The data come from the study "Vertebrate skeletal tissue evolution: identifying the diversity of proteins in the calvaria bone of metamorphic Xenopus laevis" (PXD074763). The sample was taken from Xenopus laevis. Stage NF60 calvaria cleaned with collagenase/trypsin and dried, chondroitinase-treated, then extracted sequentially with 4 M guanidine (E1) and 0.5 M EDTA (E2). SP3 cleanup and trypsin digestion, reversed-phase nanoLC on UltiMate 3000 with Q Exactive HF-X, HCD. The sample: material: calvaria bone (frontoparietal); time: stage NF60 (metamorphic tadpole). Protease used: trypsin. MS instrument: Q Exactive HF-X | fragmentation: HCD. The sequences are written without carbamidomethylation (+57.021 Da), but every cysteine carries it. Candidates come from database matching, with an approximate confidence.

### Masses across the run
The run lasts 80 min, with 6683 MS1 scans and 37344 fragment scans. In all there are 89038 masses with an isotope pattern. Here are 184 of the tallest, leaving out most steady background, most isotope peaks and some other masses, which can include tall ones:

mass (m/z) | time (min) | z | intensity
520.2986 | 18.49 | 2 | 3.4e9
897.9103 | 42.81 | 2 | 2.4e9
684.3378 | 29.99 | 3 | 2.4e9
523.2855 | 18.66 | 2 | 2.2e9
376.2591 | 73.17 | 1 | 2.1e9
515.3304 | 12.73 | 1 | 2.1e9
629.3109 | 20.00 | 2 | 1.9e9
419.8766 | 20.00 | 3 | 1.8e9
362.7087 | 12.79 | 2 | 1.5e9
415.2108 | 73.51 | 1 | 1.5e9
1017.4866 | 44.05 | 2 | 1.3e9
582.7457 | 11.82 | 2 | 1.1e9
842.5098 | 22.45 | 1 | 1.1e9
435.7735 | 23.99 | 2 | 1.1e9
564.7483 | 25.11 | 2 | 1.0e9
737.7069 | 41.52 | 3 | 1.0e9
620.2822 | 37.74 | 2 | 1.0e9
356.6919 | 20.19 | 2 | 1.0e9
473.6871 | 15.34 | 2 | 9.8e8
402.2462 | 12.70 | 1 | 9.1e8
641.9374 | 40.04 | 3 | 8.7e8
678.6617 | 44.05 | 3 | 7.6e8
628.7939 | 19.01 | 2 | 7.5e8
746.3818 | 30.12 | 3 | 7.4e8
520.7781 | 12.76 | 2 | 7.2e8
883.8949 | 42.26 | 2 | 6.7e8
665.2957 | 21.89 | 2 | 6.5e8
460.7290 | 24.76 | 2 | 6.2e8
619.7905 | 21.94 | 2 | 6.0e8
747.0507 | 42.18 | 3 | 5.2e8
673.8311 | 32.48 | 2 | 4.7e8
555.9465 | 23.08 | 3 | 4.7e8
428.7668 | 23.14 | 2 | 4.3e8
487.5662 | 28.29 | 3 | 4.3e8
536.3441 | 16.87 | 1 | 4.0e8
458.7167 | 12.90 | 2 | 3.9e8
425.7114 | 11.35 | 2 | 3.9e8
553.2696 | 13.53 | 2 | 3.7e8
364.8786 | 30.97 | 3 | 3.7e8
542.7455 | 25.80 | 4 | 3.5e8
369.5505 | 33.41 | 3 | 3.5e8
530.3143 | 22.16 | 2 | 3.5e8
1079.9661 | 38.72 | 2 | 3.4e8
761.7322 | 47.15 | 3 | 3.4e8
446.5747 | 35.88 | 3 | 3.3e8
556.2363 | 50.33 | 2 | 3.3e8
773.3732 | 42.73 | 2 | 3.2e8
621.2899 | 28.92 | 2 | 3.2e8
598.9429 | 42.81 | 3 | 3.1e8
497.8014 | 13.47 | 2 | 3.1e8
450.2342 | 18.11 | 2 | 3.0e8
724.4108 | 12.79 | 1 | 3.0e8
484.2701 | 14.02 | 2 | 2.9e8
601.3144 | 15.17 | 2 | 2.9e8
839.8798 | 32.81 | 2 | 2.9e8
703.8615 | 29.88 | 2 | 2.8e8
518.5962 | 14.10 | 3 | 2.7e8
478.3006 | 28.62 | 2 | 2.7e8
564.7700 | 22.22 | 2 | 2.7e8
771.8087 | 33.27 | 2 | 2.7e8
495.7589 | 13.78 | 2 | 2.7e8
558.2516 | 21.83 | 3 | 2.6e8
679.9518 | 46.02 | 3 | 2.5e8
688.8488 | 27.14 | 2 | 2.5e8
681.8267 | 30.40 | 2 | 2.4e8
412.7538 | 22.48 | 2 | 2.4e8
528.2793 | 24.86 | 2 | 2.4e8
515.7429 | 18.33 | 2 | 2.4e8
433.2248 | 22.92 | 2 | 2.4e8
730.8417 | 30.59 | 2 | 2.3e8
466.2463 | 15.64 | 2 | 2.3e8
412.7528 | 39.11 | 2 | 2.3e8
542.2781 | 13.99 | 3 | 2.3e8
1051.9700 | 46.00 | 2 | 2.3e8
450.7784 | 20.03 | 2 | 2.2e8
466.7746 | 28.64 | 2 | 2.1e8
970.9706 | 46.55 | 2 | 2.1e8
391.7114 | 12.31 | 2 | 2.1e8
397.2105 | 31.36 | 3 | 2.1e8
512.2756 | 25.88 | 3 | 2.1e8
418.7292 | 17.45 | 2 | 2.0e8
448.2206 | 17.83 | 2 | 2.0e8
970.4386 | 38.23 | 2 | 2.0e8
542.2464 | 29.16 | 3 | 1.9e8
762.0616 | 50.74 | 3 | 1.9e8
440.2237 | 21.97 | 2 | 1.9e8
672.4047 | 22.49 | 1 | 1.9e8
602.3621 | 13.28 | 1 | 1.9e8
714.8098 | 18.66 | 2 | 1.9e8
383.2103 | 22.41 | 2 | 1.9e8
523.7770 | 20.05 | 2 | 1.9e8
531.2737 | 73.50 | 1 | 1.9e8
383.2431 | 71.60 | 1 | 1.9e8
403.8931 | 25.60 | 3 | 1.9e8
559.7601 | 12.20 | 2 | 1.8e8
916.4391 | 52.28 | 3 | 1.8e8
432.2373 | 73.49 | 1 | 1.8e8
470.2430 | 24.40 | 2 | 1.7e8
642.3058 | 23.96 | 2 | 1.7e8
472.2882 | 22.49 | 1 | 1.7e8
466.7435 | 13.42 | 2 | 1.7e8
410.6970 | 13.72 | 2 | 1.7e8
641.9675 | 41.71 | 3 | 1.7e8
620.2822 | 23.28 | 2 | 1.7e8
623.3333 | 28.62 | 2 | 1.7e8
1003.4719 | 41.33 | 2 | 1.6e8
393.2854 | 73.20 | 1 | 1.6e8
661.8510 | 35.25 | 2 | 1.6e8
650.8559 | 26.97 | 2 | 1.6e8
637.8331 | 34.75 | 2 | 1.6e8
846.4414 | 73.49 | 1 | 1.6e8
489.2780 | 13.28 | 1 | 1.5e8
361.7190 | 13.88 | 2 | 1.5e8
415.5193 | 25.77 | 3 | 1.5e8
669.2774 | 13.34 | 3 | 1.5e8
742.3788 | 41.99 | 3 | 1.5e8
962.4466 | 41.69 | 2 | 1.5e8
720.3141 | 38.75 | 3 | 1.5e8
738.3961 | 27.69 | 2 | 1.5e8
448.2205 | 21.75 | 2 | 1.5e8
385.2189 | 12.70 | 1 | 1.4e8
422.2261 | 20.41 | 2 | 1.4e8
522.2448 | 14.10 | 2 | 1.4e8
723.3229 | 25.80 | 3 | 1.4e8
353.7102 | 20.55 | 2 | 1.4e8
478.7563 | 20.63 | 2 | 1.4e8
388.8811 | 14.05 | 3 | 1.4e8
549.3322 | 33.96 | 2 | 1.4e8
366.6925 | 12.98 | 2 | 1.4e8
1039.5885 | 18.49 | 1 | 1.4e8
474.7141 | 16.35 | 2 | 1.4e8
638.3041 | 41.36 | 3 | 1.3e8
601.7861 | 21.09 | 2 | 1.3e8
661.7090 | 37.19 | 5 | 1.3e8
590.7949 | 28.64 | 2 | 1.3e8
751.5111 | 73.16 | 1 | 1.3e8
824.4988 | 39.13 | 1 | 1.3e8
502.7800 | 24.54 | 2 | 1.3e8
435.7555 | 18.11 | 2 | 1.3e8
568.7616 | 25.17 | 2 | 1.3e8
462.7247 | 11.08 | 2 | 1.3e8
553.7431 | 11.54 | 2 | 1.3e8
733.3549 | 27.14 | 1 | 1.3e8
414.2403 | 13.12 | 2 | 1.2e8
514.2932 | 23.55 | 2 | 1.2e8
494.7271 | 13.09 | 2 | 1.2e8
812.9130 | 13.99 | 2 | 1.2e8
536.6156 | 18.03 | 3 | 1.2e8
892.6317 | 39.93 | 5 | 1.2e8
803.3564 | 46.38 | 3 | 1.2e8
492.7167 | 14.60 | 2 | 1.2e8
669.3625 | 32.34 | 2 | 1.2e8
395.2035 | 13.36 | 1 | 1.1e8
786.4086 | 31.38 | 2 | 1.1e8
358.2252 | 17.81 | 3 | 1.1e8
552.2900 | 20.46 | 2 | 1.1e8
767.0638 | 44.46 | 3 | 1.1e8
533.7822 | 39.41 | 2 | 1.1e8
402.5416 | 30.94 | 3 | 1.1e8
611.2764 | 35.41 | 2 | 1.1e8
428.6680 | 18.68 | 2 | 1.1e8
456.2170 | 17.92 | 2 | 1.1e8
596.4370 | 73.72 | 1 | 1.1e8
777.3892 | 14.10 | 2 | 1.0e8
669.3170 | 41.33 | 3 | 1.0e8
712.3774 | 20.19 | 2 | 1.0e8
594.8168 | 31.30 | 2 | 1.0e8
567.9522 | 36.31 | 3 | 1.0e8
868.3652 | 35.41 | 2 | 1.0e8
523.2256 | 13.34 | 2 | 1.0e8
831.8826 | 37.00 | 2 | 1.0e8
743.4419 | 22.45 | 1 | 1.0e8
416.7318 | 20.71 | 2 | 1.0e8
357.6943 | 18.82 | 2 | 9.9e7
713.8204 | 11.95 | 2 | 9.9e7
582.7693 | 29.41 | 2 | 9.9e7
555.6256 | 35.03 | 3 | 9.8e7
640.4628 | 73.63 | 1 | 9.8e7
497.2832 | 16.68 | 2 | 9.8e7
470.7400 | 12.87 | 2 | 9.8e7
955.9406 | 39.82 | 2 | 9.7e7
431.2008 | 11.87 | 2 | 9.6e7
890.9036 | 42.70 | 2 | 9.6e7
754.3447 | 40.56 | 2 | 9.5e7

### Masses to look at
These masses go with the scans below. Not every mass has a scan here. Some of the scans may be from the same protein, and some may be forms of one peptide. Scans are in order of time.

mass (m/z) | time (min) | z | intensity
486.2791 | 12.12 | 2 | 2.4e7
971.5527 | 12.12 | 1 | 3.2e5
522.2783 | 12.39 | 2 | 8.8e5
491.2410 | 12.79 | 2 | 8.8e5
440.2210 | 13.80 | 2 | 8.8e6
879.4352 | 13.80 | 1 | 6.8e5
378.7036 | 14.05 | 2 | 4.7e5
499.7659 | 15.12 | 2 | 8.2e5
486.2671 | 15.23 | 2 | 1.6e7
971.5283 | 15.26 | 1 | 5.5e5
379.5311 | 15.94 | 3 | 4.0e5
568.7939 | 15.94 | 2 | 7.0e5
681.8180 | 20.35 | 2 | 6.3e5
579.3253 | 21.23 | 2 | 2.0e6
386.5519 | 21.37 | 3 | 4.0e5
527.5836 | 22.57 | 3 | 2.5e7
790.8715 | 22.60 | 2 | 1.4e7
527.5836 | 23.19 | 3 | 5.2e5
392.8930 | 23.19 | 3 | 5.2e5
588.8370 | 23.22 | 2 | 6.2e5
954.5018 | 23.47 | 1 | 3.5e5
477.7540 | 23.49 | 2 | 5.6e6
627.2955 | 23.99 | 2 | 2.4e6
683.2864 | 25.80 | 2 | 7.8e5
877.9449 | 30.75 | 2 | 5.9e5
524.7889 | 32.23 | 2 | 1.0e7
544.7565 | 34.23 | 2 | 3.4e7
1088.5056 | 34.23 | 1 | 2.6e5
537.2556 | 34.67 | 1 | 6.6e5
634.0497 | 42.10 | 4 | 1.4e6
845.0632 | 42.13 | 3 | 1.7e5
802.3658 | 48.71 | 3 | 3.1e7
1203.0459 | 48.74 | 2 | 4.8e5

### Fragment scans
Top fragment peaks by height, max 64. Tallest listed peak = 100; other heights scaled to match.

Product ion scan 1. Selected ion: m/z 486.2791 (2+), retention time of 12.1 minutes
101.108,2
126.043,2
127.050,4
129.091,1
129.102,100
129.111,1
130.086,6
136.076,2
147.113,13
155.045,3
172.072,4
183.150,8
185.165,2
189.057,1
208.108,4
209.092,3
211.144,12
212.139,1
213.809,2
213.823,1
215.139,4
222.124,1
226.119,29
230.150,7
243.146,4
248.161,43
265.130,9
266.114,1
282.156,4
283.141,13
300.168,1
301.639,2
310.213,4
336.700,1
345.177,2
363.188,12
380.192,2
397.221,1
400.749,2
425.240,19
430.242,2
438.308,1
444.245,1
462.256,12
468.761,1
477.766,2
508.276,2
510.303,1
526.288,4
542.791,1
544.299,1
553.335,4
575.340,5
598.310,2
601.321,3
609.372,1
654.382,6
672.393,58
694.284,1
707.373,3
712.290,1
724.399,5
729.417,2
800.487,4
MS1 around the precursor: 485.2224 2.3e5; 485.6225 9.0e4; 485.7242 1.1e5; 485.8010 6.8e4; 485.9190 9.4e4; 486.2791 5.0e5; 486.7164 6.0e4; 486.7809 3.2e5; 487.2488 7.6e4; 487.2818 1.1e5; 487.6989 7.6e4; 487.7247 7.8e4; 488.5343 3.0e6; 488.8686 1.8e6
Best candidate: GNKPIVDTK (confidence 99%)
Protein: Fibrillar collagen NC1 domain-containing protein (XELAEV_18042426mg, A0A974H606)
Explained peaks: K immonium (101.108), y1-H2O (129.102), y1-NH3 (130.086), y1 (147.113), b2-NH3 (155.045), b2 (172.072), internal PI-CO (183.150), internal PI (211.144), y2-H2O (230.150), internal NK (243.146), y2 (248.161), b3-H2O (282.156), b3-NH3 (283.141), b3 (300.168), internal PIV (310.213), y6++ (336.700), y3-H2O (345.177), y3 (363.188), b4-NH3 (380.192), b4 (397.221), y7++ (400.749), internal PIVD (425.240), internal KPIV (438.308), y4-H2O (444.245), y4 (462.256), parent-NH3++ (477.766), b5 (510.303), internal PIVDT (526.288), y5 (575.340), b6 (609.372), y6-H2O (654.382), y6 (672.393), b7-NH3 (707.373), b7 (724.399), y7 (800.487)

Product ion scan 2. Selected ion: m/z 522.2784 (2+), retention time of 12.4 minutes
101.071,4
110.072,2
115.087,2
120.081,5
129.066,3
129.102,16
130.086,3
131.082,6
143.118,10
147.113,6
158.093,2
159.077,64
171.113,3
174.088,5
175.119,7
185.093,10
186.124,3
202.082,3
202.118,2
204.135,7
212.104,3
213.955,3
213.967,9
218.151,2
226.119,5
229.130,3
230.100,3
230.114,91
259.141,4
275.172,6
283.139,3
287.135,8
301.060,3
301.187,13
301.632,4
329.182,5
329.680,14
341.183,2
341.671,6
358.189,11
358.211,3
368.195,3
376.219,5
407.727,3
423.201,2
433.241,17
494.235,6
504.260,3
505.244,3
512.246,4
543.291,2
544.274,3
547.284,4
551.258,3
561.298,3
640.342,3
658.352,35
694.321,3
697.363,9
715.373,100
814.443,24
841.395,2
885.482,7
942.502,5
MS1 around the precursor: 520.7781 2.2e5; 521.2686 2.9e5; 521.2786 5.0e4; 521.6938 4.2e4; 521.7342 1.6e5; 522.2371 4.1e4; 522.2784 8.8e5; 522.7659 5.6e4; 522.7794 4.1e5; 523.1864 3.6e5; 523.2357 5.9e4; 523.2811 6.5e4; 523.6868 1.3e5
Best candidate: TGAVGPQGTAGK (confidence 99%)
Protein: Fibrillar collagen NC1 domain-containing protein (XELAEV_18042426mg, A0A974H606)
Explained peaks: Q immonium (101.071), internal GA (129.066), y1-H2O (129.102), y1-NH3 (130.086), a2 (131.082), internal AV-CO (143.118), y1 (147.113), b2 (159.077), internal AV (171.113), y2-H2O (186.124), a3 (202.118), y2 (204.135), b3-H2O (212.104), internal PQ (226.119), b3 (230.114), y3 (275.172), internal GPQ (283.139), internal QGT (287.135), a4 (301.187), b4 (329.182), y7++ (329.680), y8++ (358.189), y4-H2O (358.211), b5-H2O (368.195), y4 (376.219), y9++ (407.727), y5 (433.241), internal PQGTAG (512.246), y6-H2O (543.291), y6-NH3 (544.274), y6 (561.298), y7-H2O (640.342), y7 (658.352), y8-H2O (697.363), y8 (715.373), y9 (814.443), y10 (885.482), y11 (942.502)

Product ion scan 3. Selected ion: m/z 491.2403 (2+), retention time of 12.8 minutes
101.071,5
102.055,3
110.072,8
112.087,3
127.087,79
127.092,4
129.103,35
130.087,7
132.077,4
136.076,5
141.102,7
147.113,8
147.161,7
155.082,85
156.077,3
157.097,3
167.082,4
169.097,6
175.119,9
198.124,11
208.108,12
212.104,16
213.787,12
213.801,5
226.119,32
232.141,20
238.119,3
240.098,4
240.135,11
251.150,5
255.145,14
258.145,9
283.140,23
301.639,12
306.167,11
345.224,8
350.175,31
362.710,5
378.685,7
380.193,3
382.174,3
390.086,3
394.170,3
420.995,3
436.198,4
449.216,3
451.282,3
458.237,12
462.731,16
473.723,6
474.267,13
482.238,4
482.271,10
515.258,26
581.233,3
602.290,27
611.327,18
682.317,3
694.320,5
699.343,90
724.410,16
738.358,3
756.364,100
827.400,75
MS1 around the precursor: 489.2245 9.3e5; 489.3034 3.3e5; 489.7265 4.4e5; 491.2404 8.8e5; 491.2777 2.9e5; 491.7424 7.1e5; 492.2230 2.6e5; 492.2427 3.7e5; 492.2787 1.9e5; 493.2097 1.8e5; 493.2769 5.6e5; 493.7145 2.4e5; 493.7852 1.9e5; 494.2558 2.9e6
Best candidate: GPAGPSGPEGR (confidence 99%)
Protein: Fibrillar collagen NC1 domain-containing protein (XELAEV_18042426mg, A0A974H606)
Explained peaks: E immonium (102.055), R-NH3 immonium (112.087), a2 (127.087), internal PA-CO (141.102), b2 (155.082), internal PA (169.097), y1 (175.119), a3 (198.124), b3-H2O (208.108), b3 (226.119), y2 (232.141), a4 (255.145), b4 (283.140), y7++ (350.175), y8++ (378.685), b5 (380.193), b6-H2O (449.216), y4 (458.237), y10++ (462.731), parent-H2O++ (482.238), y5 (515.258), y6 (602.290), y7-NH3 (682.317), y7 (699.343), y8-H2O (738.358), y8 (756.364), y9 (827.400)

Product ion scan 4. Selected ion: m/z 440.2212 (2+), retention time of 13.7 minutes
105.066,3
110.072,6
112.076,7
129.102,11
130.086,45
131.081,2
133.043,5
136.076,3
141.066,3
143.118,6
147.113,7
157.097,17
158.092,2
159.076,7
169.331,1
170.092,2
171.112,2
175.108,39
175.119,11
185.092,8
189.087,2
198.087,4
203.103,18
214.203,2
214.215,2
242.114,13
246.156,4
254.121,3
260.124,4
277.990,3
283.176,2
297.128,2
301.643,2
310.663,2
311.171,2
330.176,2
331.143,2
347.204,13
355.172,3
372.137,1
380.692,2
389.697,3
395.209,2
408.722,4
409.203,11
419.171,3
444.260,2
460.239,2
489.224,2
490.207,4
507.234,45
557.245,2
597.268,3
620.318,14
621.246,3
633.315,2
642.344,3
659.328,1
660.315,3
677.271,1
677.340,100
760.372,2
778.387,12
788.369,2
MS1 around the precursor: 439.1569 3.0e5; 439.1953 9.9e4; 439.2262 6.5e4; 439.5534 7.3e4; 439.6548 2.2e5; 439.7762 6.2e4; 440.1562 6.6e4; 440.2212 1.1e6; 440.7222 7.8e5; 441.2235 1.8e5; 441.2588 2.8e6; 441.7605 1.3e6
Best candidate: TTGLCTAR (confidence 99%)
Protein: Fibrillar collagen NC1 domain-containing protein (XELAEV_18042426mg, A0A974H606)
Explained peaks: internal TG-CO (131.081), C(cam) immonium (133.043), internal TG-H2O (141.066), internal GL-CO (143.118), y1-NH3 (158.092), internal TG (159.076), internal GL (171.112), a2 (175.108), y1 (175.119), b2-H2O (185.092), b2 (203.103), b3-H2O (242.114), y2 (246.156), y4++ (254.121), b3 (260.124), y5++ (310.663), y3-NH3 (330.176), internal GLC (331.143), y3 (347.204), y7-H2O++ (380.692), y7++ (389.697), y4-H2O (489.224), y4-NH3 (490.207), y4 (507.234), y5 (620.318), y6-H2O (659.328), y6-NH3 (660.315), y6 (677.340), y7-H2O (760.372), y7 (778.387)

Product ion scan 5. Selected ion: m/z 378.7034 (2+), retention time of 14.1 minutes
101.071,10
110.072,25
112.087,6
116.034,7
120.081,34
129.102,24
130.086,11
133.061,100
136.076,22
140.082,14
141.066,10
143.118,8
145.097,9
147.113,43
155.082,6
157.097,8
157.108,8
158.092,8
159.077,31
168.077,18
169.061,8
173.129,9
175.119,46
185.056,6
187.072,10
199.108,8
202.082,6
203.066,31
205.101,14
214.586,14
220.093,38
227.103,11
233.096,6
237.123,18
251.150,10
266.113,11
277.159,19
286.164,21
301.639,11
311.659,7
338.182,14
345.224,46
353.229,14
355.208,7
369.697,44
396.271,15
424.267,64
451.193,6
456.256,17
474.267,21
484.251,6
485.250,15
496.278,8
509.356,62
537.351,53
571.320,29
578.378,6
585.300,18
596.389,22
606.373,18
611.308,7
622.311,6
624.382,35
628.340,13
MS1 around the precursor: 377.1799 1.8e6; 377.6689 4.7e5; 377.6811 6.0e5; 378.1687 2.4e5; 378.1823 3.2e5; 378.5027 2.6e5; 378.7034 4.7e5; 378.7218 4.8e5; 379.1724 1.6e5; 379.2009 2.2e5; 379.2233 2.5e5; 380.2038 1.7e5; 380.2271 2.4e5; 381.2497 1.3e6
Best candidate: QGPEGLR (confidence 95%)
Protein: Fibrillar collagen NC1 domain-containing protein (XELAEV_18042426mg, A0A974H606)
Explained peaks: a1 (101.071), R-NH3 immonium (112.087), y1-H2O (157.108), a2 (158.092), b2-H2O (168.077), b2-NH3 (169.061), y1 (175.119), b3-NH3 (266.113), y5-H2O++ (277.159), y5++ (286.164), y3 (345.224), parent-H2O++ (369.697), b5-H2O (451.193), y4-H2O (456.256), y4 (474.267), y5 (571.320), y6 (628.340)

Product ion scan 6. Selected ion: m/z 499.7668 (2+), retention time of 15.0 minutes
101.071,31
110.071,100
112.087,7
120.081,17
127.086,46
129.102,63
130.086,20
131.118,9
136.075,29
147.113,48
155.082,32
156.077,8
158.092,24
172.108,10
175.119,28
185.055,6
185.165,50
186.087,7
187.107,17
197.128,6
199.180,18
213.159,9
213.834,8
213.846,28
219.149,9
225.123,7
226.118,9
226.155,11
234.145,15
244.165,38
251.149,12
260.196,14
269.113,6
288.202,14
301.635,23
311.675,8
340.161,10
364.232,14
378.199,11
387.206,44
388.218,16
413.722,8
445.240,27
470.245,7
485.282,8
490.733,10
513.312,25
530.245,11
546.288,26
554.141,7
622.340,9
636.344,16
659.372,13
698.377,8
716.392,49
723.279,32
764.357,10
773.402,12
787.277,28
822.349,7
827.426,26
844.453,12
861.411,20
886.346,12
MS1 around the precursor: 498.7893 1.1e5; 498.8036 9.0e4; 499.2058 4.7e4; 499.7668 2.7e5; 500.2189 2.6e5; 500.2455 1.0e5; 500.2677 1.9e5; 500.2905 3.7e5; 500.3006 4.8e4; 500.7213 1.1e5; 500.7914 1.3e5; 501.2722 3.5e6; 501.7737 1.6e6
Best candidate: GPQGLTGPSGK (confidence 99%)
Protein: Fibrillar collagen NC1 domain-containing protein (XELAEV_18042426mg, A0A974H606)
Explained peaks: Q immonium (101.071), a2 (127.086), y1-H2O (129.102), y1-NH3 (130.086), y1 (147.113), b2 (155.082), y2-NH3 (187.107), b4 (340.161), y4 (388.218), y9-H2O++ (413.722), y5 (445.240), y6 (546.288), y7 (659.372), y8-H2O (698.377), y8 (716.392), y9-NH3 (827.426), y9 (844.453)

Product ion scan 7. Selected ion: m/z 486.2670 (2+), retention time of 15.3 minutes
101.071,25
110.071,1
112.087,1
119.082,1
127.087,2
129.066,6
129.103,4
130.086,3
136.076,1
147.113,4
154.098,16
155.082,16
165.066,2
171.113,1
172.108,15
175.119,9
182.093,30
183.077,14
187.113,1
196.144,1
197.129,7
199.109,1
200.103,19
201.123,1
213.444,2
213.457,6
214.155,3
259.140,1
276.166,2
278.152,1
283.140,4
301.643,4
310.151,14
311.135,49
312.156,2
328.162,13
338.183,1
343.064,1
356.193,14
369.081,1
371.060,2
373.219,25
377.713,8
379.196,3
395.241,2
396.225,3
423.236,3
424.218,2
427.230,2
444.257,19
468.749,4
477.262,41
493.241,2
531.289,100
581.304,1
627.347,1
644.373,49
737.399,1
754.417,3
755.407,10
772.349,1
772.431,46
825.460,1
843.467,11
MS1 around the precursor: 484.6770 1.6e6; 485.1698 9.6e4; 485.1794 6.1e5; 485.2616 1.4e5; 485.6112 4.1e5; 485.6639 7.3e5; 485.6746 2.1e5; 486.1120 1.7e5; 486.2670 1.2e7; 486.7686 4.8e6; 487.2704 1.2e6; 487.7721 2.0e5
Best candidate: QAQISAPTR (confidence 99%)
Protein: Fibrillar collagen NC1 domain-containing protein (XELAEV_18042426mg, A0A974H606)
Explained peaks: a1 (101.071), R-NH3 immonium (112.087), internal PT-CO (171.113), a2 (172.108), y1 (175.119), b2-H2O (182.093), b2-NH3 (183.077), internal PT (199.109), b2 (200.103), internal IS (201.123), y2-NH3 (259.140), y2 (276.166), b3-H2O (310.151), b3-NH3 (311.135), b3 (328.162), y3-NH3 (356.193), y3 (373.219), y7-H2O++ (377.713), b4-H2O (423.236), b4-NH3 (424.218), y4-NH3 (427.230), y4 (444.257), parent-H2O++ (477.262), y5 (531.289), b6-H2O (581.304), y6-NH3 (627.347), y6 (644.373), y7-H2O (754.417), y7-NH3 (755.407), y7 (772.431), y8-H2O (825.460), y8 (843.467)

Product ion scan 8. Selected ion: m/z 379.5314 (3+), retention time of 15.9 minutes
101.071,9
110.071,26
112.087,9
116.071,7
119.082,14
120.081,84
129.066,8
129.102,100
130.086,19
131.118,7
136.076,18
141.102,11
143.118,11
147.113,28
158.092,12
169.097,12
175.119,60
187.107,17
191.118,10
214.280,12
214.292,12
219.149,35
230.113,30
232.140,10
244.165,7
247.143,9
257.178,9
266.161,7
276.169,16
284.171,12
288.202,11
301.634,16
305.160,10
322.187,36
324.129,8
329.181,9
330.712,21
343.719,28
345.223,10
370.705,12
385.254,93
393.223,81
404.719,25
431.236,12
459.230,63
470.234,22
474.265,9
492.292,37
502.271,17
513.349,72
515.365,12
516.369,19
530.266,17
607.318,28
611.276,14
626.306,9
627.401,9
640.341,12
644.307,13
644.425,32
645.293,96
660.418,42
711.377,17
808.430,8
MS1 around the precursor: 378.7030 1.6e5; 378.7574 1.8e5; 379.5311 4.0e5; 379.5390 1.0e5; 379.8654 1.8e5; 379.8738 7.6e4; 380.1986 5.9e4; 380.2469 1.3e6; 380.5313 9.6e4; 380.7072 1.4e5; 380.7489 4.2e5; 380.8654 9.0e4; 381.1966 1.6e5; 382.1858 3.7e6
Best candidate: RSGTGADVAFR (confidence 95%)
Protein: Fibrillar collagen NC1 domain-containing protein (XELAEV_18042426mg, A0A974H606)
Explained peaks: R-NH3 immonium (112.087), F immonium (120.081), y1-NH3 (158.092), y1 (175.119), internal TGA (230.113), y2-NH3 (305.160), y2 (322.187), y3 (393.223), a5 (431.236), b5 (459.230), y4 (492.292), a6 (502.271), b6 (530.266), y5 (607.318), b7 (645.293)

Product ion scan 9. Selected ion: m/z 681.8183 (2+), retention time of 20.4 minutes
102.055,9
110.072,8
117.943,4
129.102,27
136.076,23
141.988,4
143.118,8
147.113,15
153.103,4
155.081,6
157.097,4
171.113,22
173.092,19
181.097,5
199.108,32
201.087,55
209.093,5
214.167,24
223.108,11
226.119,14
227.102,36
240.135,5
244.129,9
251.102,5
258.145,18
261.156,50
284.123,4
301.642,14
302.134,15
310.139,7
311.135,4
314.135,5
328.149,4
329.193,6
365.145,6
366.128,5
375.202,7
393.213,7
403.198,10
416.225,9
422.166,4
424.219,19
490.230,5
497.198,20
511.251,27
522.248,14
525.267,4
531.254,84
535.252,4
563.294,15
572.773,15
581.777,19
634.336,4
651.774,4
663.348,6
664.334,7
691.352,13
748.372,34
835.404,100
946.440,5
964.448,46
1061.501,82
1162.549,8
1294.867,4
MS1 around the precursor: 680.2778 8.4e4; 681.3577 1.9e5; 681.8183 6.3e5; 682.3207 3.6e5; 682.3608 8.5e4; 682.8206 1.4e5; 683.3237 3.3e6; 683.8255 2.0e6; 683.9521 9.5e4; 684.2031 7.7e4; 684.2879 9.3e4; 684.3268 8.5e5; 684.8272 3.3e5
Best candidate: AETPESGGAFSGPR (confidence 99%)
Protein: Fibrillar collagen NC1 domain-containing protein (XELAEV_18042426mg, A0A974H606)
Explained peaks: E immonium (102.055), internal GP (155.081), internal TP-CO (171.113), a2 (173.092), internal TP-H2O (181.097), internal TP (199.108), b2 (201.087), internal PE-H2O (209.093), internal PE (227.102), b3-H2O (284.123), b3 (302.134), internal ETP-H2O (310.139), internal PES (314.135), internal ETP (328.149), y3 (329.193), y4 (416.225), y11-H2O++ (522.248), y11++ (531.254), y5 (563.294), y12-H2O++ (572.773), y12++ (581.777), y6 (634.336), y7 (691.352), y8 (748.372), y9 (835.404), y10-H2O (946.440), y10 (964.448), y11 (1061.501), y12 (1162.549)

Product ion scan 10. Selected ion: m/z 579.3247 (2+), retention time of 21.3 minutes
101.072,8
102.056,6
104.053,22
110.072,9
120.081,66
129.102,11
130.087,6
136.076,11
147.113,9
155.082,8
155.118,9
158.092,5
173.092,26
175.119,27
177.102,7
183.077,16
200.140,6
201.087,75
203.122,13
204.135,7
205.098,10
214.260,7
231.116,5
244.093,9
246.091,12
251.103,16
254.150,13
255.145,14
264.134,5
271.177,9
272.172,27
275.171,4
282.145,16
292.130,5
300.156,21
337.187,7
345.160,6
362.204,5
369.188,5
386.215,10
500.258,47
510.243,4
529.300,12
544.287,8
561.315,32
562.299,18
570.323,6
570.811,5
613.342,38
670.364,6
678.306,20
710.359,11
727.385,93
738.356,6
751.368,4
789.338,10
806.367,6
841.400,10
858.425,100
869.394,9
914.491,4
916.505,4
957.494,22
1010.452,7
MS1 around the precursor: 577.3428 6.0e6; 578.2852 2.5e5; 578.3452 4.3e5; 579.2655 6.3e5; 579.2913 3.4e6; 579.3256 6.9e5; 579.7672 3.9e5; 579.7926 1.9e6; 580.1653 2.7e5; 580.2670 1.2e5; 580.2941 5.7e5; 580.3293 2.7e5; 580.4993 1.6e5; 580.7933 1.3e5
Best candidate: QLHLHPEGVK (confidence 30%) / SSGIKWLNPR (confidence 10%) / other (confidence 60%)
More than one peptide fits the precursor and some of the fragments.
Protein: Fibrillar collagen NC1 domain-containing protein (XELAEV_18042426mg, A0A974H606), if the peptide is right
Explained peaks, assuming the first: a1 (101.072), E immonium (102.056), H immonium (110.072), y1-H2O (129.102), y1-NH3 (130.087), y1 (147.113), y5 (529.300), parent-H2O++ (570.323), parent-NH3++ (570.811), y8 (916.505)

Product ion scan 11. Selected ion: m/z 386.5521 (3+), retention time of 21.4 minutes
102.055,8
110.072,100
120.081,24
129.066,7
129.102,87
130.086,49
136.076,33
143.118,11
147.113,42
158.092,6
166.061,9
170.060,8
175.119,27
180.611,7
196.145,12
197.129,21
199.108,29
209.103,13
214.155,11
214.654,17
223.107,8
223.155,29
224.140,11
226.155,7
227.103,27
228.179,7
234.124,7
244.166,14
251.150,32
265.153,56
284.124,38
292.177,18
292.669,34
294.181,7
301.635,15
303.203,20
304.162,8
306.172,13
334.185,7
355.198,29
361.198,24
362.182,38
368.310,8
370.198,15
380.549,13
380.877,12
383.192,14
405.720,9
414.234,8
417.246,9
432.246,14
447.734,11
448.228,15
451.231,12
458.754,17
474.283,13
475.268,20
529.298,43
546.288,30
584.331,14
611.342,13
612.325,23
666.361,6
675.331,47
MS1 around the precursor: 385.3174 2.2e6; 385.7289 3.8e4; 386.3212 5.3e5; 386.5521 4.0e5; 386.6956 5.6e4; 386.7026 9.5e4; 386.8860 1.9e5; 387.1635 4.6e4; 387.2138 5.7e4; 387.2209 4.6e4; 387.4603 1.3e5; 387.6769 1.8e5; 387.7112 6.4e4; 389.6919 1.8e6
Best candidate: QLHLHPEGVK (confidence 99%)
Protein: Fibrillar collagen NC1 domain-containing protein (XELAEV_18042426mg, A0A974H606)
Explained peaks: E immonium (102.055), H immonium (110.072), y1-H2O (129.102), y1-NH3 (130.086), y1 (147.113), internal PE-CO (199.108), a2 (214.155), internal LH-CO (223.155), b2-H2O (224.140), internal PE (227.103), internal LH (251.150), y5++ (265.153), internal PEG (284.124), y3 (303.203), b5-H2O++ (306.172), b3-H2O (361.198), b3-NH3 (362.182), parent-H2O+++ (380.549), parent-NH3+++ (380.877), internal PEGV (383.192), y4-H2O (414.234), y4 (432.246), b8-H2O++ (447.734), b8-NH3++ (448.228), y8++ (458.754), b4-H2O (474.283), b4-NH3 (475.268), y5 (529.298), b5-H2O (611.342), b5-NH3 (612.325), y6 (666.361)

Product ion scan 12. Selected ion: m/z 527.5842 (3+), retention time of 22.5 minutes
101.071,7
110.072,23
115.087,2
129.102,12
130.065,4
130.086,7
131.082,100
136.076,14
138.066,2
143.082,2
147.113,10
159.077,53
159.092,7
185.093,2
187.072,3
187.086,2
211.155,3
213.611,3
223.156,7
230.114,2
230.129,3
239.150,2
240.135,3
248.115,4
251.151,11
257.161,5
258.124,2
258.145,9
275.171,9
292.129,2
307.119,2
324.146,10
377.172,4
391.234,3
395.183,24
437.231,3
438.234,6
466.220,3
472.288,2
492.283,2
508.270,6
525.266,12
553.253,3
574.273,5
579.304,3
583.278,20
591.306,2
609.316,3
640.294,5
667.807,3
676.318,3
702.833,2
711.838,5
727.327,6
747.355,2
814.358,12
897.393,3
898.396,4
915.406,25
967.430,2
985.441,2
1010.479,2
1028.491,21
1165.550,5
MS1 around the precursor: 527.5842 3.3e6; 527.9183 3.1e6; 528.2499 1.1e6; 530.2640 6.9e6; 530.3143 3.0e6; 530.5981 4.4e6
Best candidate: SAAWHLTSSDSYQK (confidence 99%)
Protein: Fibrillar collagen NC1 domain-containing protein (XELAEV_18042426mg, A0A974H606)
Explained peaks: Q immonium (101.071), H immonium (110.072), internal AA-CO (115.087), y1-H2O (129.102), y1-NH3 (130.086), a2 (131.082), Y immonium (136.076), internal AA (143.082), y1 (147.113), b2 (159.077), W immonium (159.092), internal HL-CO (223.156), b3 (230.114), internal AW-CO (230.129), internal HL (251.151), y2-H2O (257.161), internal AW (258.124), y2-NH3 (258.145), y2 (275.171), internal YQ (292.129), internal WH (324.146), internal AWH (395.183), internal WHL (437.231), y3 (438.234), internal AAWH (466.220), internal AWHL (508.270), y4 (525.266), b5 (553.253), y10-H2O++ (574.273), y10++ (583.278), y5 (640.294), y11-NH3++ (667.807), y11++ (676.318), y12-H2O++ (702.833), y12++ (711.838), y6 (727.327), y13++ (747.355), y7 (814.358), y8-H2O (897.393), y8 (915.406), y9-H2O (1010.479), y9 (1028.491), y10 (1165.550)

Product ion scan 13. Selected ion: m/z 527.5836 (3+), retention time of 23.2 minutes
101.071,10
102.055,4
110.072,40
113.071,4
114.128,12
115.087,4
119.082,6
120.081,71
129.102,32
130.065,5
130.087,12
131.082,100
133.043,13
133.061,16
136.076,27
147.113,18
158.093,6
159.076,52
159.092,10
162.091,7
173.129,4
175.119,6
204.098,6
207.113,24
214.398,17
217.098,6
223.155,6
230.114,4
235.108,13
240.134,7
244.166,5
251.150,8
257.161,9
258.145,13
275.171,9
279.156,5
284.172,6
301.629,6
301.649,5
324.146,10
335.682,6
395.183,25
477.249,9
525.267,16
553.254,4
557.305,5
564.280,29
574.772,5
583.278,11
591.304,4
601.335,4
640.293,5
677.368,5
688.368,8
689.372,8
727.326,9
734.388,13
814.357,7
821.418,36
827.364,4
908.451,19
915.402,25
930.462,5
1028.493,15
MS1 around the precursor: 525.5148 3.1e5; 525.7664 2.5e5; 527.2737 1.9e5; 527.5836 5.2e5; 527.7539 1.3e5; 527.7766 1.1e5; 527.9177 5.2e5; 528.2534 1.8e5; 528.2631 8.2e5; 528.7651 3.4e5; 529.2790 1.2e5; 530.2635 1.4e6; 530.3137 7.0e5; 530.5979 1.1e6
Same precursor as scan 12. Recurring here: that scan's y2, y4, y5, y6, y7, y8, y9 and y10++.
Best candidate: SAAWHLTSSDSYQK (confidence 99%)
Protein: Fibrillar collagen NC1 domain-containing protein (XELAEV_18042426mg, A0A974H606)
Explained peaks: Q immonium (101.071), H immonium (110.072), y1-H2O (129.102), y1-NH3 (130.087), a2 (131.082), Y immonium (136.076), y1 (147.113), b2 (159.076), W immonium (159.092), internal HL-CO (223.155), b3 (230.114), internal HL (251.150), y2-H2O (257.161), y2-NH3 (258.145), y2 (275.171), internal WH (324.146), internal AWH (395.183), y4 (525.267), b5 (553.254), y10++ (583.278), y5 (640.293), y6 (727.326), y7 (814.357), y8 (915.402), y9 (1028.493)
Further peaks fit a co-eluting peptide: FSSGISGCIK (2+, m/z 528.26): b2 (235.108), y4 (477.249), y5 (564.280), y6 (677.368), y7 (734.388), y8 (821.418), y9 (908.451)

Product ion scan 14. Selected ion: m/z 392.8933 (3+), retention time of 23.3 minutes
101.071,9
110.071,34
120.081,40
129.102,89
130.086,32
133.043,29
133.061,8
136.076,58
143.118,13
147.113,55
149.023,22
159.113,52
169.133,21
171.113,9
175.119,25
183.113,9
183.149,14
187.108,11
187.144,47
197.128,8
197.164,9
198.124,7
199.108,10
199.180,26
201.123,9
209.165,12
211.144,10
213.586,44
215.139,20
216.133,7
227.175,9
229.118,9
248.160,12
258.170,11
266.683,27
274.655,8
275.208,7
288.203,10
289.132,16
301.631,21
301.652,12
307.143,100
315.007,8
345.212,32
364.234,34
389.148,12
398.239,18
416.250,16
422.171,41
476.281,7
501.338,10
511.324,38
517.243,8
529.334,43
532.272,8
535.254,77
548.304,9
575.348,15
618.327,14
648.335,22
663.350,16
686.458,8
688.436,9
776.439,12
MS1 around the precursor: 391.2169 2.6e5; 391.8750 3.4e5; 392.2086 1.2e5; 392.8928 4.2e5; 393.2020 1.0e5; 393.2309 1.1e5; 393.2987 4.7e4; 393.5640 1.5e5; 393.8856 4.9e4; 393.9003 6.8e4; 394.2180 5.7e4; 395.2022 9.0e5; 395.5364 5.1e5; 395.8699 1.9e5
Best candidate: KSVTLILDCK (confidence 99%)
Protein: Fibrillar collagen NC1 domain-containing protein (XELAEV_18042426mg, A0A974H606)
Explained peaks: y1-H2O (129.102), y1-NH3 (130.086), C(cam) immonium (133.043), y1 (147.113), b2-H2O (198.124), b2-NH3 (199.108), b2 (216.133), y2-H2O (289.132), y2 (307.143), internal LDC (389.148), b4-H2O (398.239), b4 (416.250), y3 (422.171), a5 (501.338), b5-H2O (511.324), y4-H2O (517.243), b5 (529.334), y4 (535.254), y5 (648.335)

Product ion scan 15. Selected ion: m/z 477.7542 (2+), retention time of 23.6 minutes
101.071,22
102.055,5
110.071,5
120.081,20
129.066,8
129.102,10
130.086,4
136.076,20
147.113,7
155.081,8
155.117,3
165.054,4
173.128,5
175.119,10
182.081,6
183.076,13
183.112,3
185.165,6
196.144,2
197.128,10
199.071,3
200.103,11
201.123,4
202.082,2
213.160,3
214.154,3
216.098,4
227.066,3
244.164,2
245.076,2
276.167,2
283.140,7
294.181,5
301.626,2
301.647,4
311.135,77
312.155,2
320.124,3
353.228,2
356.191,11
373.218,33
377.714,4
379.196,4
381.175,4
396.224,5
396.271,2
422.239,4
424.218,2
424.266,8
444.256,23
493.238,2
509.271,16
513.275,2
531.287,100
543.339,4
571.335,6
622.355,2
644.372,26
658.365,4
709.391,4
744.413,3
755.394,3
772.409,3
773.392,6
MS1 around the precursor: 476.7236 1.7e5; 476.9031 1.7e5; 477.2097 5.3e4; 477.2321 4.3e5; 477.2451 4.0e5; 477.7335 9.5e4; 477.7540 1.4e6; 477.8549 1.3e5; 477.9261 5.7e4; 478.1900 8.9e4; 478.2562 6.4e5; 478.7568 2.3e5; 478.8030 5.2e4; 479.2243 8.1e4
Against scan 7, the neutral mass is about 17.03 Da lighter. The peaks in common include scan 7's y1, y2, y3, y4, y5 and y6. Moved by the same mass: that scan's b2 to 183.076, b3 to 311.135.
Best candidate: (pyro)-QAQISAPTR (confidence 99%)
Protein: Fibrillar collagen NC1 domain-containing protein (XELAEV_18042426mg, A0A974H606)
Explained peaks: Q immonium (101.071), a2 (155.081), internal IS-CO (173.128), y1 (175.119), b2 (183.076), internal IS-H2O (183.112), internal AQ (200.103), internal IS (201.123), y2 (276.167), a3 (283.140), b3 (311.135), y3-NH3 (356.191), y3 (373.218), y7-H2O++ (377.714), a4 (396.224), y8++ (422.239), b4 (424.218), y4 (444.256), b5-H2O (493.238), y5-H2O (513.275), y5 (531.287), y6 (644.372)

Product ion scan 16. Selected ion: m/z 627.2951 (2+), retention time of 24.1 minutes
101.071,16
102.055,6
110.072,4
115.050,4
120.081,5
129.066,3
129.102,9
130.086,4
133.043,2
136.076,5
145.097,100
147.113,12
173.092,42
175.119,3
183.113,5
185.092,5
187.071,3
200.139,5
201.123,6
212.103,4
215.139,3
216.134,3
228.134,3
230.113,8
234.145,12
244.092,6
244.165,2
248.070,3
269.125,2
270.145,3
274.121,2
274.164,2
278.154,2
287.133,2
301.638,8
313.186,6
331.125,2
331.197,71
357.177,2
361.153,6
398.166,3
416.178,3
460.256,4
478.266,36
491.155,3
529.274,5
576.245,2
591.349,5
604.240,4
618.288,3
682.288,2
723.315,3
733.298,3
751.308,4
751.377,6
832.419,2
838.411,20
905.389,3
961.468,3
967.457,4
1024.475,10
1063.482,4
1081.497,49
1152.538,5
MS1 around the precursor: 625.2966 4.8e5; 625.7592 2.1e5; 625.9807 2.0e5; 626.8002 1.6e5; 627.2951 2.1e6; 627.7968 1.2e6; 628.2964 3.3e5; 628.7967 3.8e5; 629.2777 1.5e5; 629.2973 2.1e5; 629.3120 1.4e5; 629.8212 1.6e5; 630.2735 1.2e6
Best candidate: TAGGESCIFPSK (confidence 99%)
Protein: Fibrillar collagen NC1 domain-containing protein (XELAEV_18042426mg, A0A974H606)
Explained peaks: internal AG-CO (101.071), E immonium (102.055), internal GG (115.050), F immonium (120.081), internal AG (129.066), y1-H2O (129.102), y1-NH3 (130.086), C(cam) immonium (133.043), a2 (145.097), y1 (147.113), b2 (173.092), internal PS (185.092), internal GE (187.071), b3-H2O (212.103), y2-H2O (216.134), b3 (230.113), y2 (234.145), internal GGE (244.092), internal SC (248.070), b4-H2O (269.125), internal CI (274.121), b4 (287.133), y3-H2O (313.186), internal GGES (331.125), y3 (331.197), internal SCI (361.153), b5-H2O (398.166), b5 (416.178), y4-H2O (460.256), y4 (478.266), y5 (591.349), parent-H2O++ (618.288), y6 (751.377), y7 (838.411), b9-H2O (905.389), y8 (967.457), y9 (1024.475), y10-H2O (1063.482), y10 (1081.497), y11 (1152.538)

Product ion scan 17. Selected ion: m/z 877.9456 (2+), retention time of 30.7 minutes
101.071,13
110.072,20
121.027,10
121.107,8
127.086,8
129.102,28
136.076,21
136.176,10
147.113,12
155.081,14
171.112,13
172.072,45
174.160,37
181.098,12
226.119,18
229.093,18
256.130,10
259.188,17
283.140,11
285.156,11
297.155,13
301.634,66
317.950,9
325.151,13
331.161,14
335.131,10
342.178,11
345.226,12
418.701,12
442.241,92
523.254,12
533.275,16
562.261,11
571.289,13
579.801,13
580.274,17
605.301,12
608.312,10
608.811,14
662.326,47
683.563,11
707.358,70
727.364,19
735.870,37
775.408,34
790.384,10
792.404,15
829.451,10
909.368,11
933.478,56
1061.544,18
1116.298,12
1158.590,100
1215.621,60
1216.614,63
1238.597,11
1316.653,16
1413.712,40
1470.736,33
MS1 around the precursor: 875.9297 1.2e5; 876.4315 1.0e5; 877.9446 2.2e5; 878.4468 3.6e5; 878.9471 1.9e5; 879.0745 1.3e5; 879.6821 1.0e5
Best candidate: GNLGPTGPQGTLGYP(ox)GPR (confidence 65%) / other (confidence 35%)
Protein: Fibrillar collagen NC1 domain-containing protein (XELAEV_18042426mg, A0A974H606), if the peptide is right
Explained peaks: Q immonium (101.071), internal GP-CO (127.086), Y immonium (136.076), internal GP (155.081), internal LG (171.112), b2 (172.072), internal PQ (226.119), internal GPT (256.130), internal GPQ (283.140), b3 (285.156), b4-NH3 (325.151), b4 (342.178), y4 (442.241), b6-NH3 (523.254), y11-NH3++ (571.289), y11++ (579.801), b7-NH3 (580.274), y5 (605.301), y12++ (608.312), y12++ isotope (608.811), y6 (662.326), y14++ (707.358), y15-NH3++ (727.364), y15++ (735.870), y7 (775.408), y16++ (792.404), y9 (933.478), y10 (1061.544), y11 (1158.590), y12 (1215.621), y12 isotope (1216.614), y13 (1316.653), y14 (1413.712), y15 (1470.736)

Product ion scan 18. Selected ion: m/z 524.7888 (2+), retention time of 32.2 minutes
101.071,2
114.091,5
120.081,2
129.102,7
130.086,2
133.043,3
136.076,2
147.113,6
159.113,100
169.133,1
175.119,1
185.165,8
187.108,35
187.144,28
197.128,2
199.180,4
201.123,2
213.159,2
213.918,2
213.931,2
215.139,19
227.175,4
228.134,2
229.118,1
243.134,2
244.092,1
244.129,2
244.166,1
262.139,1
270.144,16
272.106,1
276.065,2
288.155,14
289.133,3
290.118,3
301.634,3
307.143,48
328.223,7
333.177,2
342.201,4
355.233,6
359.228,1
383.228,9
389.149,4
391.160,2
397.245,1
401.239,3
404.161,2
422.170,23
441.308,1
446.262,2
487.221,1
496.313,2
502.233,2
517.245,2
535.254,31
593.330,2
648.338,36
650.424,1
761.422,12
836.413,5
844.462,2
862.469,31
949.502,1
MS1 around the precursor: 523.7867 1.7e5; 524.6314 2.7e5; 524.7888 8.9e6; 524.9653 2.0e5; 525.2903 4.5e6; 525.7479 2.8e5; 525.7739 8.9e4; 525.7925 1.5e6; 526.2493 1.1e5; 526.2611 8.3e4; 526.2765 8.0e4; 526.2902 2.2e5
Relative to scan 14, the neutral mass is about 128.10 Da lighter. Shared peaks include that scan's y1, y2, y3, y4 and y5. Shifted by that mass: scan 14's b4 to 288.155 (b3 here), b5 to 401.239 (b4 here).
Best candidate: SVTLILDCK (confidence 99%)
Protein: Fibrillar collagen NC1 domain-containing protein (XELAEV_18042426mg, A0A974H606)
Explained peaks: y1-H2O (129.102), y1-NH3 (130.086), C(cam) immonium (133.043), y1 (147.113), a2 (159.113), b2 (187.108), internal TL-CO (187.144), internal TL-H2O (197.128), internal LI-CO (199.180), internal VT (201.123), internal TL (215.139), internal LI (227.175), internal LD (229.118), b3-H2O (270.144), internal DC (276.065), b3 (288.155), y2-H2O (289.133), y2-NH3 (290.118), y2 (307.143), internal TLI (328.223), internal ILD (342.201), b4-H2O (383.228), internal LDC (389.149), b4 (401.239), y3-H2O (404.161), y3 (422.170), internal TLIL (441.308), b5-H2O (496.313), internal ILDC (502.233), y4-H2O (517.245), y4 (535.254), y5 (648.338), y6 (761.422), y7-H2O (844.462), y7 (862.469)

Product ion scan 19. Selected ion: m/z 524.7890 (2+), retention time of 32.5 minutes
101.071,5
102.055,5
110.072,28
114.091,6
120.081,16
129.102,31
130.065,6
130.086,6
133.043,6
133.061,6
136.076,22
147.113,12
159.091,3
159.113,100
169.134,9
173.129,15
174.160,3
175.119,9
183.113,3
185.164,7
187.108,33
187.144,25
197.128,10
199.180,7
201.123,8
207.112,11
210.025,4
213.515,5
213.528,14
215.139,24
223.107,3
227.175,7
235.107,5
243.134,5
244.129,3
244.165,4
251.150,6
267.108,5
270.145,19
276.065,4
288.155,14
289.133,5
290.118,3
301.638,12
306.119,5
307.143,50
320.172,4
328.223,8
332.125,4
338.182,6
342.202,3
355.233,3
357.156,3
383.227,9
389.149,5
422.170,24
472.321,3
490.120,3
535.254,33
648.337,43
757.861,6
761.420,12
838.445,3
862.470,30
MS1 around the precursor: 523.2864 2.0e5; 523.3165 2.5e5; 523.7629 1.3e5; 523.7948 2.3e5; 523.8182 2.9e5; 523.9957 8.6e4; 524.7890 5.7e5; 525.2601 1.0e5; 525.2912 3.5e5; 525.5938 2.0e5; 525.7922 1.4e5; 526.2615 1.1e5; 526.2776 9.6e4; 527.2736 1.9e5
Same precursor as scan 18 and at about the same time. Shared peaks include scan 18's b3, y1, y2, y3, y4, y5, y6 and y7.
Best candidate: SVTLILDCK (confidence 99%)
Protein: Fibrillar collagen NC1 domain-containing protein (XELAEV_18042426mg, A0A974H606)
Explained peaks: y1-H2O (129.102), y1-NH3 (130.086), C(cam) immonium (133.043), y1 (147.113), a2 (159.113), internal VT-CO (173.129), internal VT-H2O (183.113), b2 (187.108), internal TL-CO (187.144), internal TL-H2O (197.128), internal LI-CO (199.180), internal VT (201.123), internal TL (215.139), internal LI (227.175), b3-H2O (270.145), internal DC (276.065), b3 (288.155), y2-H2O (289.133), y2-NH3 (290.118), y2 (307.143), internal TLI (328.223), internal ILD (342.202), b4-H2O (383.227), internal LDC (389.149), y3 (422.170), y4 (535.254), y5 (648.337), y6 (761.420), y7 (862.470)

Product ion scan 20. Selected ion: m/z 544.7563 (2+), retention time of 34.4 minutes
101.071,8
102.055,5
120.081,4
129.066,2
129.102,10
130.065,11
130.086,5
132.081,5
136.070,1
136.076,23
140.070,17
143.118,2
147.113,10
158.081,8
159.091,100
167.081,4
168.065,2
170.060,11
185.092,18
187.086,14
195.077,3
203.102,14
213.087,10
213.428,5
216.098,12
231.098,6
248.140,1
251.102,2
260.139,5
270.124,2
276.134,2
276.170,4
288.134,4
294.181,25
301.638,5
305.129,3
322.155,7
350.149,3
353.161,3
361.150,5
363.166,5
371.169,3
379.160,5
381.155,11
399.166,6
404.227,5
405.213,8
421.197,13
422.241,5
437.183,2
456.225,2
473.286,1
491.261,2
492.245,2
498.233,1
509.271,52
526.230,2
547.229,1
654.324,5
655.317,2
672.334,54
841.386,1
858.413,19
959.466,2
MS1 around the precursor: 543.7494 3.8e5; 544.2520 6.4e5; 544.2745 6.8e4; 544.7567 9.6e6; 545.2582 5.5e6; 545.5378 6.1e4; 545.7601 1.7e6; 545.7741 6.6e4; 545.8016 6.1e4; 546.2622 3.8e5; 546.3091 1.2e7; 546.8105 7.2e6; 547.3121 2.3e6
Best candidate: ETWYSQFK (confidence 99%)
Protein: Fibrillar collagen NC1 domain-containing protein (XELAEV_18042426mg, A0A974H606)
Explained peaks: Q immonium (101.071), a1 (102.055), F immonium (120.081), y1-H2O (129.102), y1-NH3 (130.086), Y immonium (136.076), y1 (147.113), W immonium (159.091), a2 (203.102), b2-H2O (213.087), internal SQ (216.098), b2 (231.098), internal QF-CO (248.140), internal YS (251.102), internal TW-CO (260.139), internal TW-H2O (270.124), internal QF (276.134), y2-H2O (276.170), internal TW (288.134), y2 (294.181), internal WY-CO (322.155), internal WY (350.149), internal YSQ-H2O (361.150), internal SQF (363.166), internal YSQ (379.160), b3-H2O (399.166), y3-H2O (404.227), y3-NH3 (405.213), y6-NH3++ (421.197), y3 (422.241), internal WYS (437.183), y4-H2O (491.261), y4-NH3 (492.245), y4 (509.271), internal YSQF (526.230), y5-H2O (654.324), y5 (672.334), y6-NH3 (841.386), y6 (858.413), y7 (959.466)

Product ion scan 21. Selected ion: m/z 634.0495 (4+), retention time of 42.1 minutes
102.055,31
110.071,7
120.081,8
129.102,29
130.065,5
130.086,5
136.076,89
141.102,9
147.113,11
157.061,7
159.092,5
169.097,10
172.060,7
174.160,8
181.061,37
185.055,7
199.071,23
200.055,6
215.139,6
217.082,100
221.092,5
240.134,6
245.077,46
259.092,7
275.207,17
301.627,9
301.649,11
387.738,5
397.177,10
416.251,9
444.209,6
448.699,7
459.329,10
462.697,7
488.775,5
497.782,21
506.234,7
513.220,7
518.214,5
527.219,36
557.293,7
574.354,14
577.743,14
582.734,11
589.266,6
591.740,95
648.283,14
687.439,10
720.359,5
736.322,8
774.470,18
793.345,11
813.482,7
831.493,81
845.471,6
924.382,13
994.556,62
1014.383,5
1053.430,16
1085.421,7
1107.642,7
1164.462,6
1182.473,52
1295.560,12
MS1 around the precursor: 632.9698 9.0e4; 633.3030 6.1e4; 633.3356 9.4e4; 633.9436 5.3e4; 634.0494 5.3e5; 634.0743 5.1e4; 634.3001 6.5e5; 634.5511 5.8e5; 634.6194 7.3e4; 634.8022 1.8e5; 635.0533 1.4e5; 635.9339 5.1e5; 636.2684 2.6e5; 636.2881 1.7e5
Best candidate: DEPAAEHTEGMEEIYGSLDAIKK (confidence 90%)
Protein: Fibrillar collagen NC1 domain-containing protein (XELAEV_18042426mg, A0A974H606)
Explained peaks: E immonium (102.055), H immonium (110.071), y1-H2O (129.102), y1-NH3 (130.086), Y immonium (136.076), internal PA-CO (141.102), y1 (147.113), internal PA (169.097), a2 (217.082), internal YG (221.092), internal PAA (240.134), b2 (245.077), internal EE (259.092), y2 (275.207), y7++ (387.738), y8++ (416.251), y4 (459.329), y9-H2O++ (488.775), y9++ (497.782), internal PAAEH (506.234), y5 (574.354), y6 (687.439), y7 (774.470), y8-H2O (813.482), y8 (831.493), y9 (994.556), y10 (1107.642)

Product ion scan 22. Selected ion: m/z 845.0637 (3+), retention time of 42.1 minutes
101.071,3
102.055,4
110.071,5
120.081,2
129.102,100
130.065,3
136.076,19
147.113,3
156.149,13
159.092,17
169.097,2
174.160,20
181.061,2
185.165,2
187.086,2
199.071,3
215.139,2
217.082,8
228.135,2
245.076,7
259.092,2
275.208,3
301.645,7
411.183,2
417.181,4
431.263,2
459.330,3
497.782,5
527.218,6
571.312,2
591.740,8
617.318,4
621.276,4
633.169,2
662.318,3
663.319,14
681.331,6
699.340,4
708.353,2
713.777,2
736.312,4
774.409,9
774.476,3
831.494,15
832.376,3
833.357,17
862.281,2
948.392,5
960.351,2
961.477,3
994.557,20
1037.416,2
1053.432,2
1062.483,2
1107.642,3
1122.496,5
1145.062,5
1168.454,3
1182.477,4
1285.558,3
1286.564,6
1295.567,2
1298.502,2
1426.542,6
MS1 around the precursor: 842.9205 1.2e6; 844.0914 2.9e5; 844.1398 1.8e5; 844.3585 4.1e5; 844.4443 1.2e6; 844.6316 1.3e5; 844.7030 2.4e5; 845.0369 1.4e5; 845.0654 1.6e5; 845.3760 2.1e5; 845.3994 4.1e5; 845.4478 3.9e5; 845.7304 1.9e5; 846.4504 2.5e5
The same neutral mass as scan 21, at another charge and at about the same time. The peaks in common include scan 21's y1, y2, y4, y7, y8, y9, y9++ and y10.
Best candidate: DEPAAEHTEGMEEIYGSLDAIKK (confidence 90%)
Protein: Fibrillar collagen NC1 domain-containing protein (XELAEV_18042426mg, A0A974H606)
Explained peaks: E immonium (102.055), H immonium (110.071), y1-H2O (129.102), Y immonium (136.076), y1 (147.113), a2 (217.082), b2 (245.076), y2 (275.208), y4 (459.330), y9++ (497.782), b13++ (713.777), y7 (774.476), y8 (831.494), y9 (994.557), b10 (1037.416), y10 (1107.642), y21++ (1145.062), b11 (1168.454), b13 (1426.542)

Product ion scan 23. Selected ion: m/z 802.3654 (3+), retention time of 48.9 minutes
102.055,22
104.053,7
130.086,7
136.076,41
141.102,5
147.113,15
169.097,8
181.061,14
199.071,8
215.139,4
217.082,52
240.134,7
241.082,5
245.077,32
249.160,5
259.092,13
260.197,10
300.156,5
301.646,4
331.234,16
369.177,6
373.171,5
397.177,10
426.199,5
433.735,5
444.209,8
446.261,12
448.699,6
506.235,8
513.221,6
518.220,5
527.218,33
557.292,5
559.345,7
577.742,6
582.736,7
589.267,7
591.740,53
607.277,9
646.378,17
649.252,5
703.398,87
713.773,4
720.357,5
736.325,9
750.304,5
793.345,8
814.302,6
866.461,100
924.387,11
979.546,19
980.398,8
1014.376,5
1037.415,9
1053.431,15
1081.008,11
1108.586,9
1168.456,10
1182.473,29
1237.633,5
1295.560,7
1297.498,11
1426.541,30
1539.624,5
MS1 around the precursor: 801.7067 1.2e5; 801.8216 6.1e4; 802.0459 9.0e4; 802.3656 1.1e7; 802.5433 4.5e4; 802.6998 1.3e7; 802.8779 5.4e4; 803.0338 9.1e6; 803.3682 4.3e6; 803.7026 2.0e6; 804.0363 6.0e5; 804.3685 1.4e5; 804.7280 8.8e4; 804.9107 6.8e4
Compared with scan 21, this peptide measures about 128.09 Da lighter. The peaks in common include that scan's b2 and y1. Moved by the same mass: scan 21's y4 to 331.234 (y3 here), y5 to 446.261 (y4 here), y6 to 559.345 (y5 here), y7 to 646.378 (y6 here), y8 to 703.398 (y7 here).
Best candidate: DEPAAEHTEGMEEIYGSLDAIK (confidence 99%)
Protein: Fibrillar collagen NC1 domain-containing protein (XELAEV_18042426mg, A0A974H606)
Explained peaks: E immonium (102.055), M immonium (104.053), y1-NH3 (130.086), Y immonium (136.076), internal PA-CO (141.102), y1 (147.113), internal PA (169.097), a2 (217.082), internal PAA (240.134), internal EE-H2O (241.082), b2 (245.077), internal EE (259.092), y2 (260.197), internal LDA (300.156), y3 (331.234), internal EPAA (369.177), internal GSLD (373.171), y8++ (433.735), y4 (446.261), internal PAAEH (506.235), y5 (559.345), y6 (646.378), b12++ (649.252), y7 (703.398), b13++ (713.773), b7 (750.304), y8 (866.461), y9 (979.546), b9 (980.398), b10 (1037.415), y20++ (1081.008), y10 (1108.586), b11 (1168.456), y11 (1237.633), b12 (1297.498), b13 (1426.541), b14 (1539.624)

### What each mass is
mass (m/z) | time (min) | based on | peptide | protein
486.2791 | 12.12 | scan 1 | GNKPIVDTK | Fibrillar collagen NC1 domain-containing protein (A0A974H606)
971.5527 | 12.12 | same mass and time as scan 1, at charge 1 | GNKPIVDTK | Fibrillar collagen NC1 domain-containing protein (A0A974H606)
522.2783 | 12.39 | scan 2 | TGAVGPQGTAGK | Fibrillar collagen NC1 domain-containing protein (A0A974H606)
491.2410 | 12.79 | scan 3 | GPAGPSGPEGR | Fibrillar collagen NC1 domain-containing protein (A0A974H606)
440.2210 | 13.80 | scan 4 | TTGLCTAR | Fibrillar collagen NC1 domain-containing protein (A0A974H606)
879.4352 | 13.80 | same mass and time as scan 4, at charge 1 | TTGLCTAR | Fibrillar collagen NC1 domain-containing protein (A0A974H606)
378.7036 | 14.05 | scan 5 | QGPEGLR | Fibrillar collagen NC1 domain-containing protein (A0A974H606)
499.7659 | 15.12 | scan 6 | GPQGLTGPSGK | Fibrillar collagen NC1 domain-containing protein (A0A974H606)
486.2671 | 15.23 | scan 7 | QAQISAPTR | Fibrillar collagen NC1 domain-containing protein (A0A974H606)
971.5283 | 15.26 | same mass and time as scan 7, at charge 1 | QAQISAPTR | Fibrillar collagen NC1 domain-containing protein (A0A974H606)
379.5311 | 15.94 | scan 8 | RSGTGADVAFR | Fibrillar collagen NC1 domain-containing protein (A0A974H606)
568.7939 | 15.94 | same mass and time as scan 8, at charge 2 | RSGTGADVAFR | Fibrillar collagen NC1 domain-containing protein (A0A974H606)
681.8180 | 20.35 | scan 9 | AETPESGGAFSGPR | Fibrillar collagen NC1 domain-containing protein (A0A974H606)
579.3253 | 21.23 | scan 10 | QLHLHPEGVK (only a guess) | Fibrillar collagen NC1 domain-containing protein (A0A974H606), if the peptide is right
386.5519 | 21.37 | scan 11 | QLHLHPEGVK | Fibrillar collagen NC1 domain-containing protein (A0A974H606)
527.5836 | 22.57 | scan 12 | SAAWHLTSSDSYQK | Fibrillar collagen NC1 domain-containing protein (A0A974H606)
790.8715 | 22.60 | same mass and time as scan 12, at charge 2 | SAAWHLTSSDSYQK | Fibrillar collagen NC1 domain-containing protein (A0A974H606)
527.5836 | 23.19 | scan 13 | SAAWHLTSSDSYQK | Fibrillar collagen NC1 domain-containing protein (A0A974H606)
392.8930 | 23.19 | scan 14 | KSVTLILDCK | Fibrillar collagen NC1 domain-containing protein (A0A974H606)
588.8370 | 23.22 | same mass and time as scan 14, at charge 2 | KSVTLILDCK | Fibrillar collagen NC1 domain-containing protein (A0A974H606)
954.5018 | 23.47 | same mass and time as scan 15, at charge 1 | (pyro)-QAQISAPTR | Fibrillar collagen NC1 domain-containing protein (A0A974H606)
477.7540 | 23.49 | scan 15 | (pyro)-QAQISAPTR | Fibrillar collagen NC1 domain-containing protein (A0A974H606)
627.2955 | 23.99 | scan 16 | TAGGESCIFPSK | Fibrillar collagen NC1 domain-containing protein (A0A974H606)
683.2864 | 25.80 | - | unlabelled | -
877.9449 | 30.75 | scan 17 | GNLGPTGPQGTLGYP(ox)GPR (uncertain) | Fibrillar collagen NC1 domain-containing protein (A0A974H606), if the peptide is right
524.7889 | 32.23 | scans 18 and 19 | SVTLILDCK | Fibrillar collagen NC1 domain-containing protein (A0A974H606)
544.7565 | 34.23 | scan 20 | ETWYSQFK | Fibrillar collagen NC1 domain-containing protein (A0A974H606)
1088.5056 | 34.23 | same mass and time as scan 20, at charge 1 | ETWYSQFK | Fibrillar collagen NC1 domain-containing protein (A0A974H606)
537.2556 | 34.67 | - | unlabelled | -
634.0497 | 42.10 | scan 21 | DEPAAEHTEGMEEIYGSLDAIKK | Fibrillar collagen NC1 domain-containing protein (A0A974H606)
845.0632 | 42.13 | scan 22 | DEPAAEHTEGMEEIYGSLDAIKK | Fibrillar collagen NC1 domain-containing protein (A0A974H606)
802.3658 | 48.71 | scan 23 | DEPAAEHTEGMEEIYGSLDAIK | Fibrillar collagen NC1 domain-containing protein (A0A974H606)
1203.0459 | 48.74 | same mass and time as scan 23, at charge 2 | DEPAAEHTEGMEEIYGSLDAIK | Fibrillar collagen NC1 domain-containing protein (A0A974H606)

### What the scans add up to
- Scans 1, 2, 3, 4, 5, 6, 7, 8, 9, 11, 12, 13, 14, 15, 16, 18, 19, 20, 21, 22 and 23: 17 peptides of Fibrillar collagen NC1 domain-containing protein (XELAEV_18042426mg, A0A974H606). These scans cover residues 48-57, 59-77, 81-89, 175-184, 194-202, 475-488, 632-642, 1430-1440, 1459-1477, 1633-1655, 1709-1720, 1736-1743 and 1784-1797 of its 1873 residues. Scans 10 and 17 may belong here too.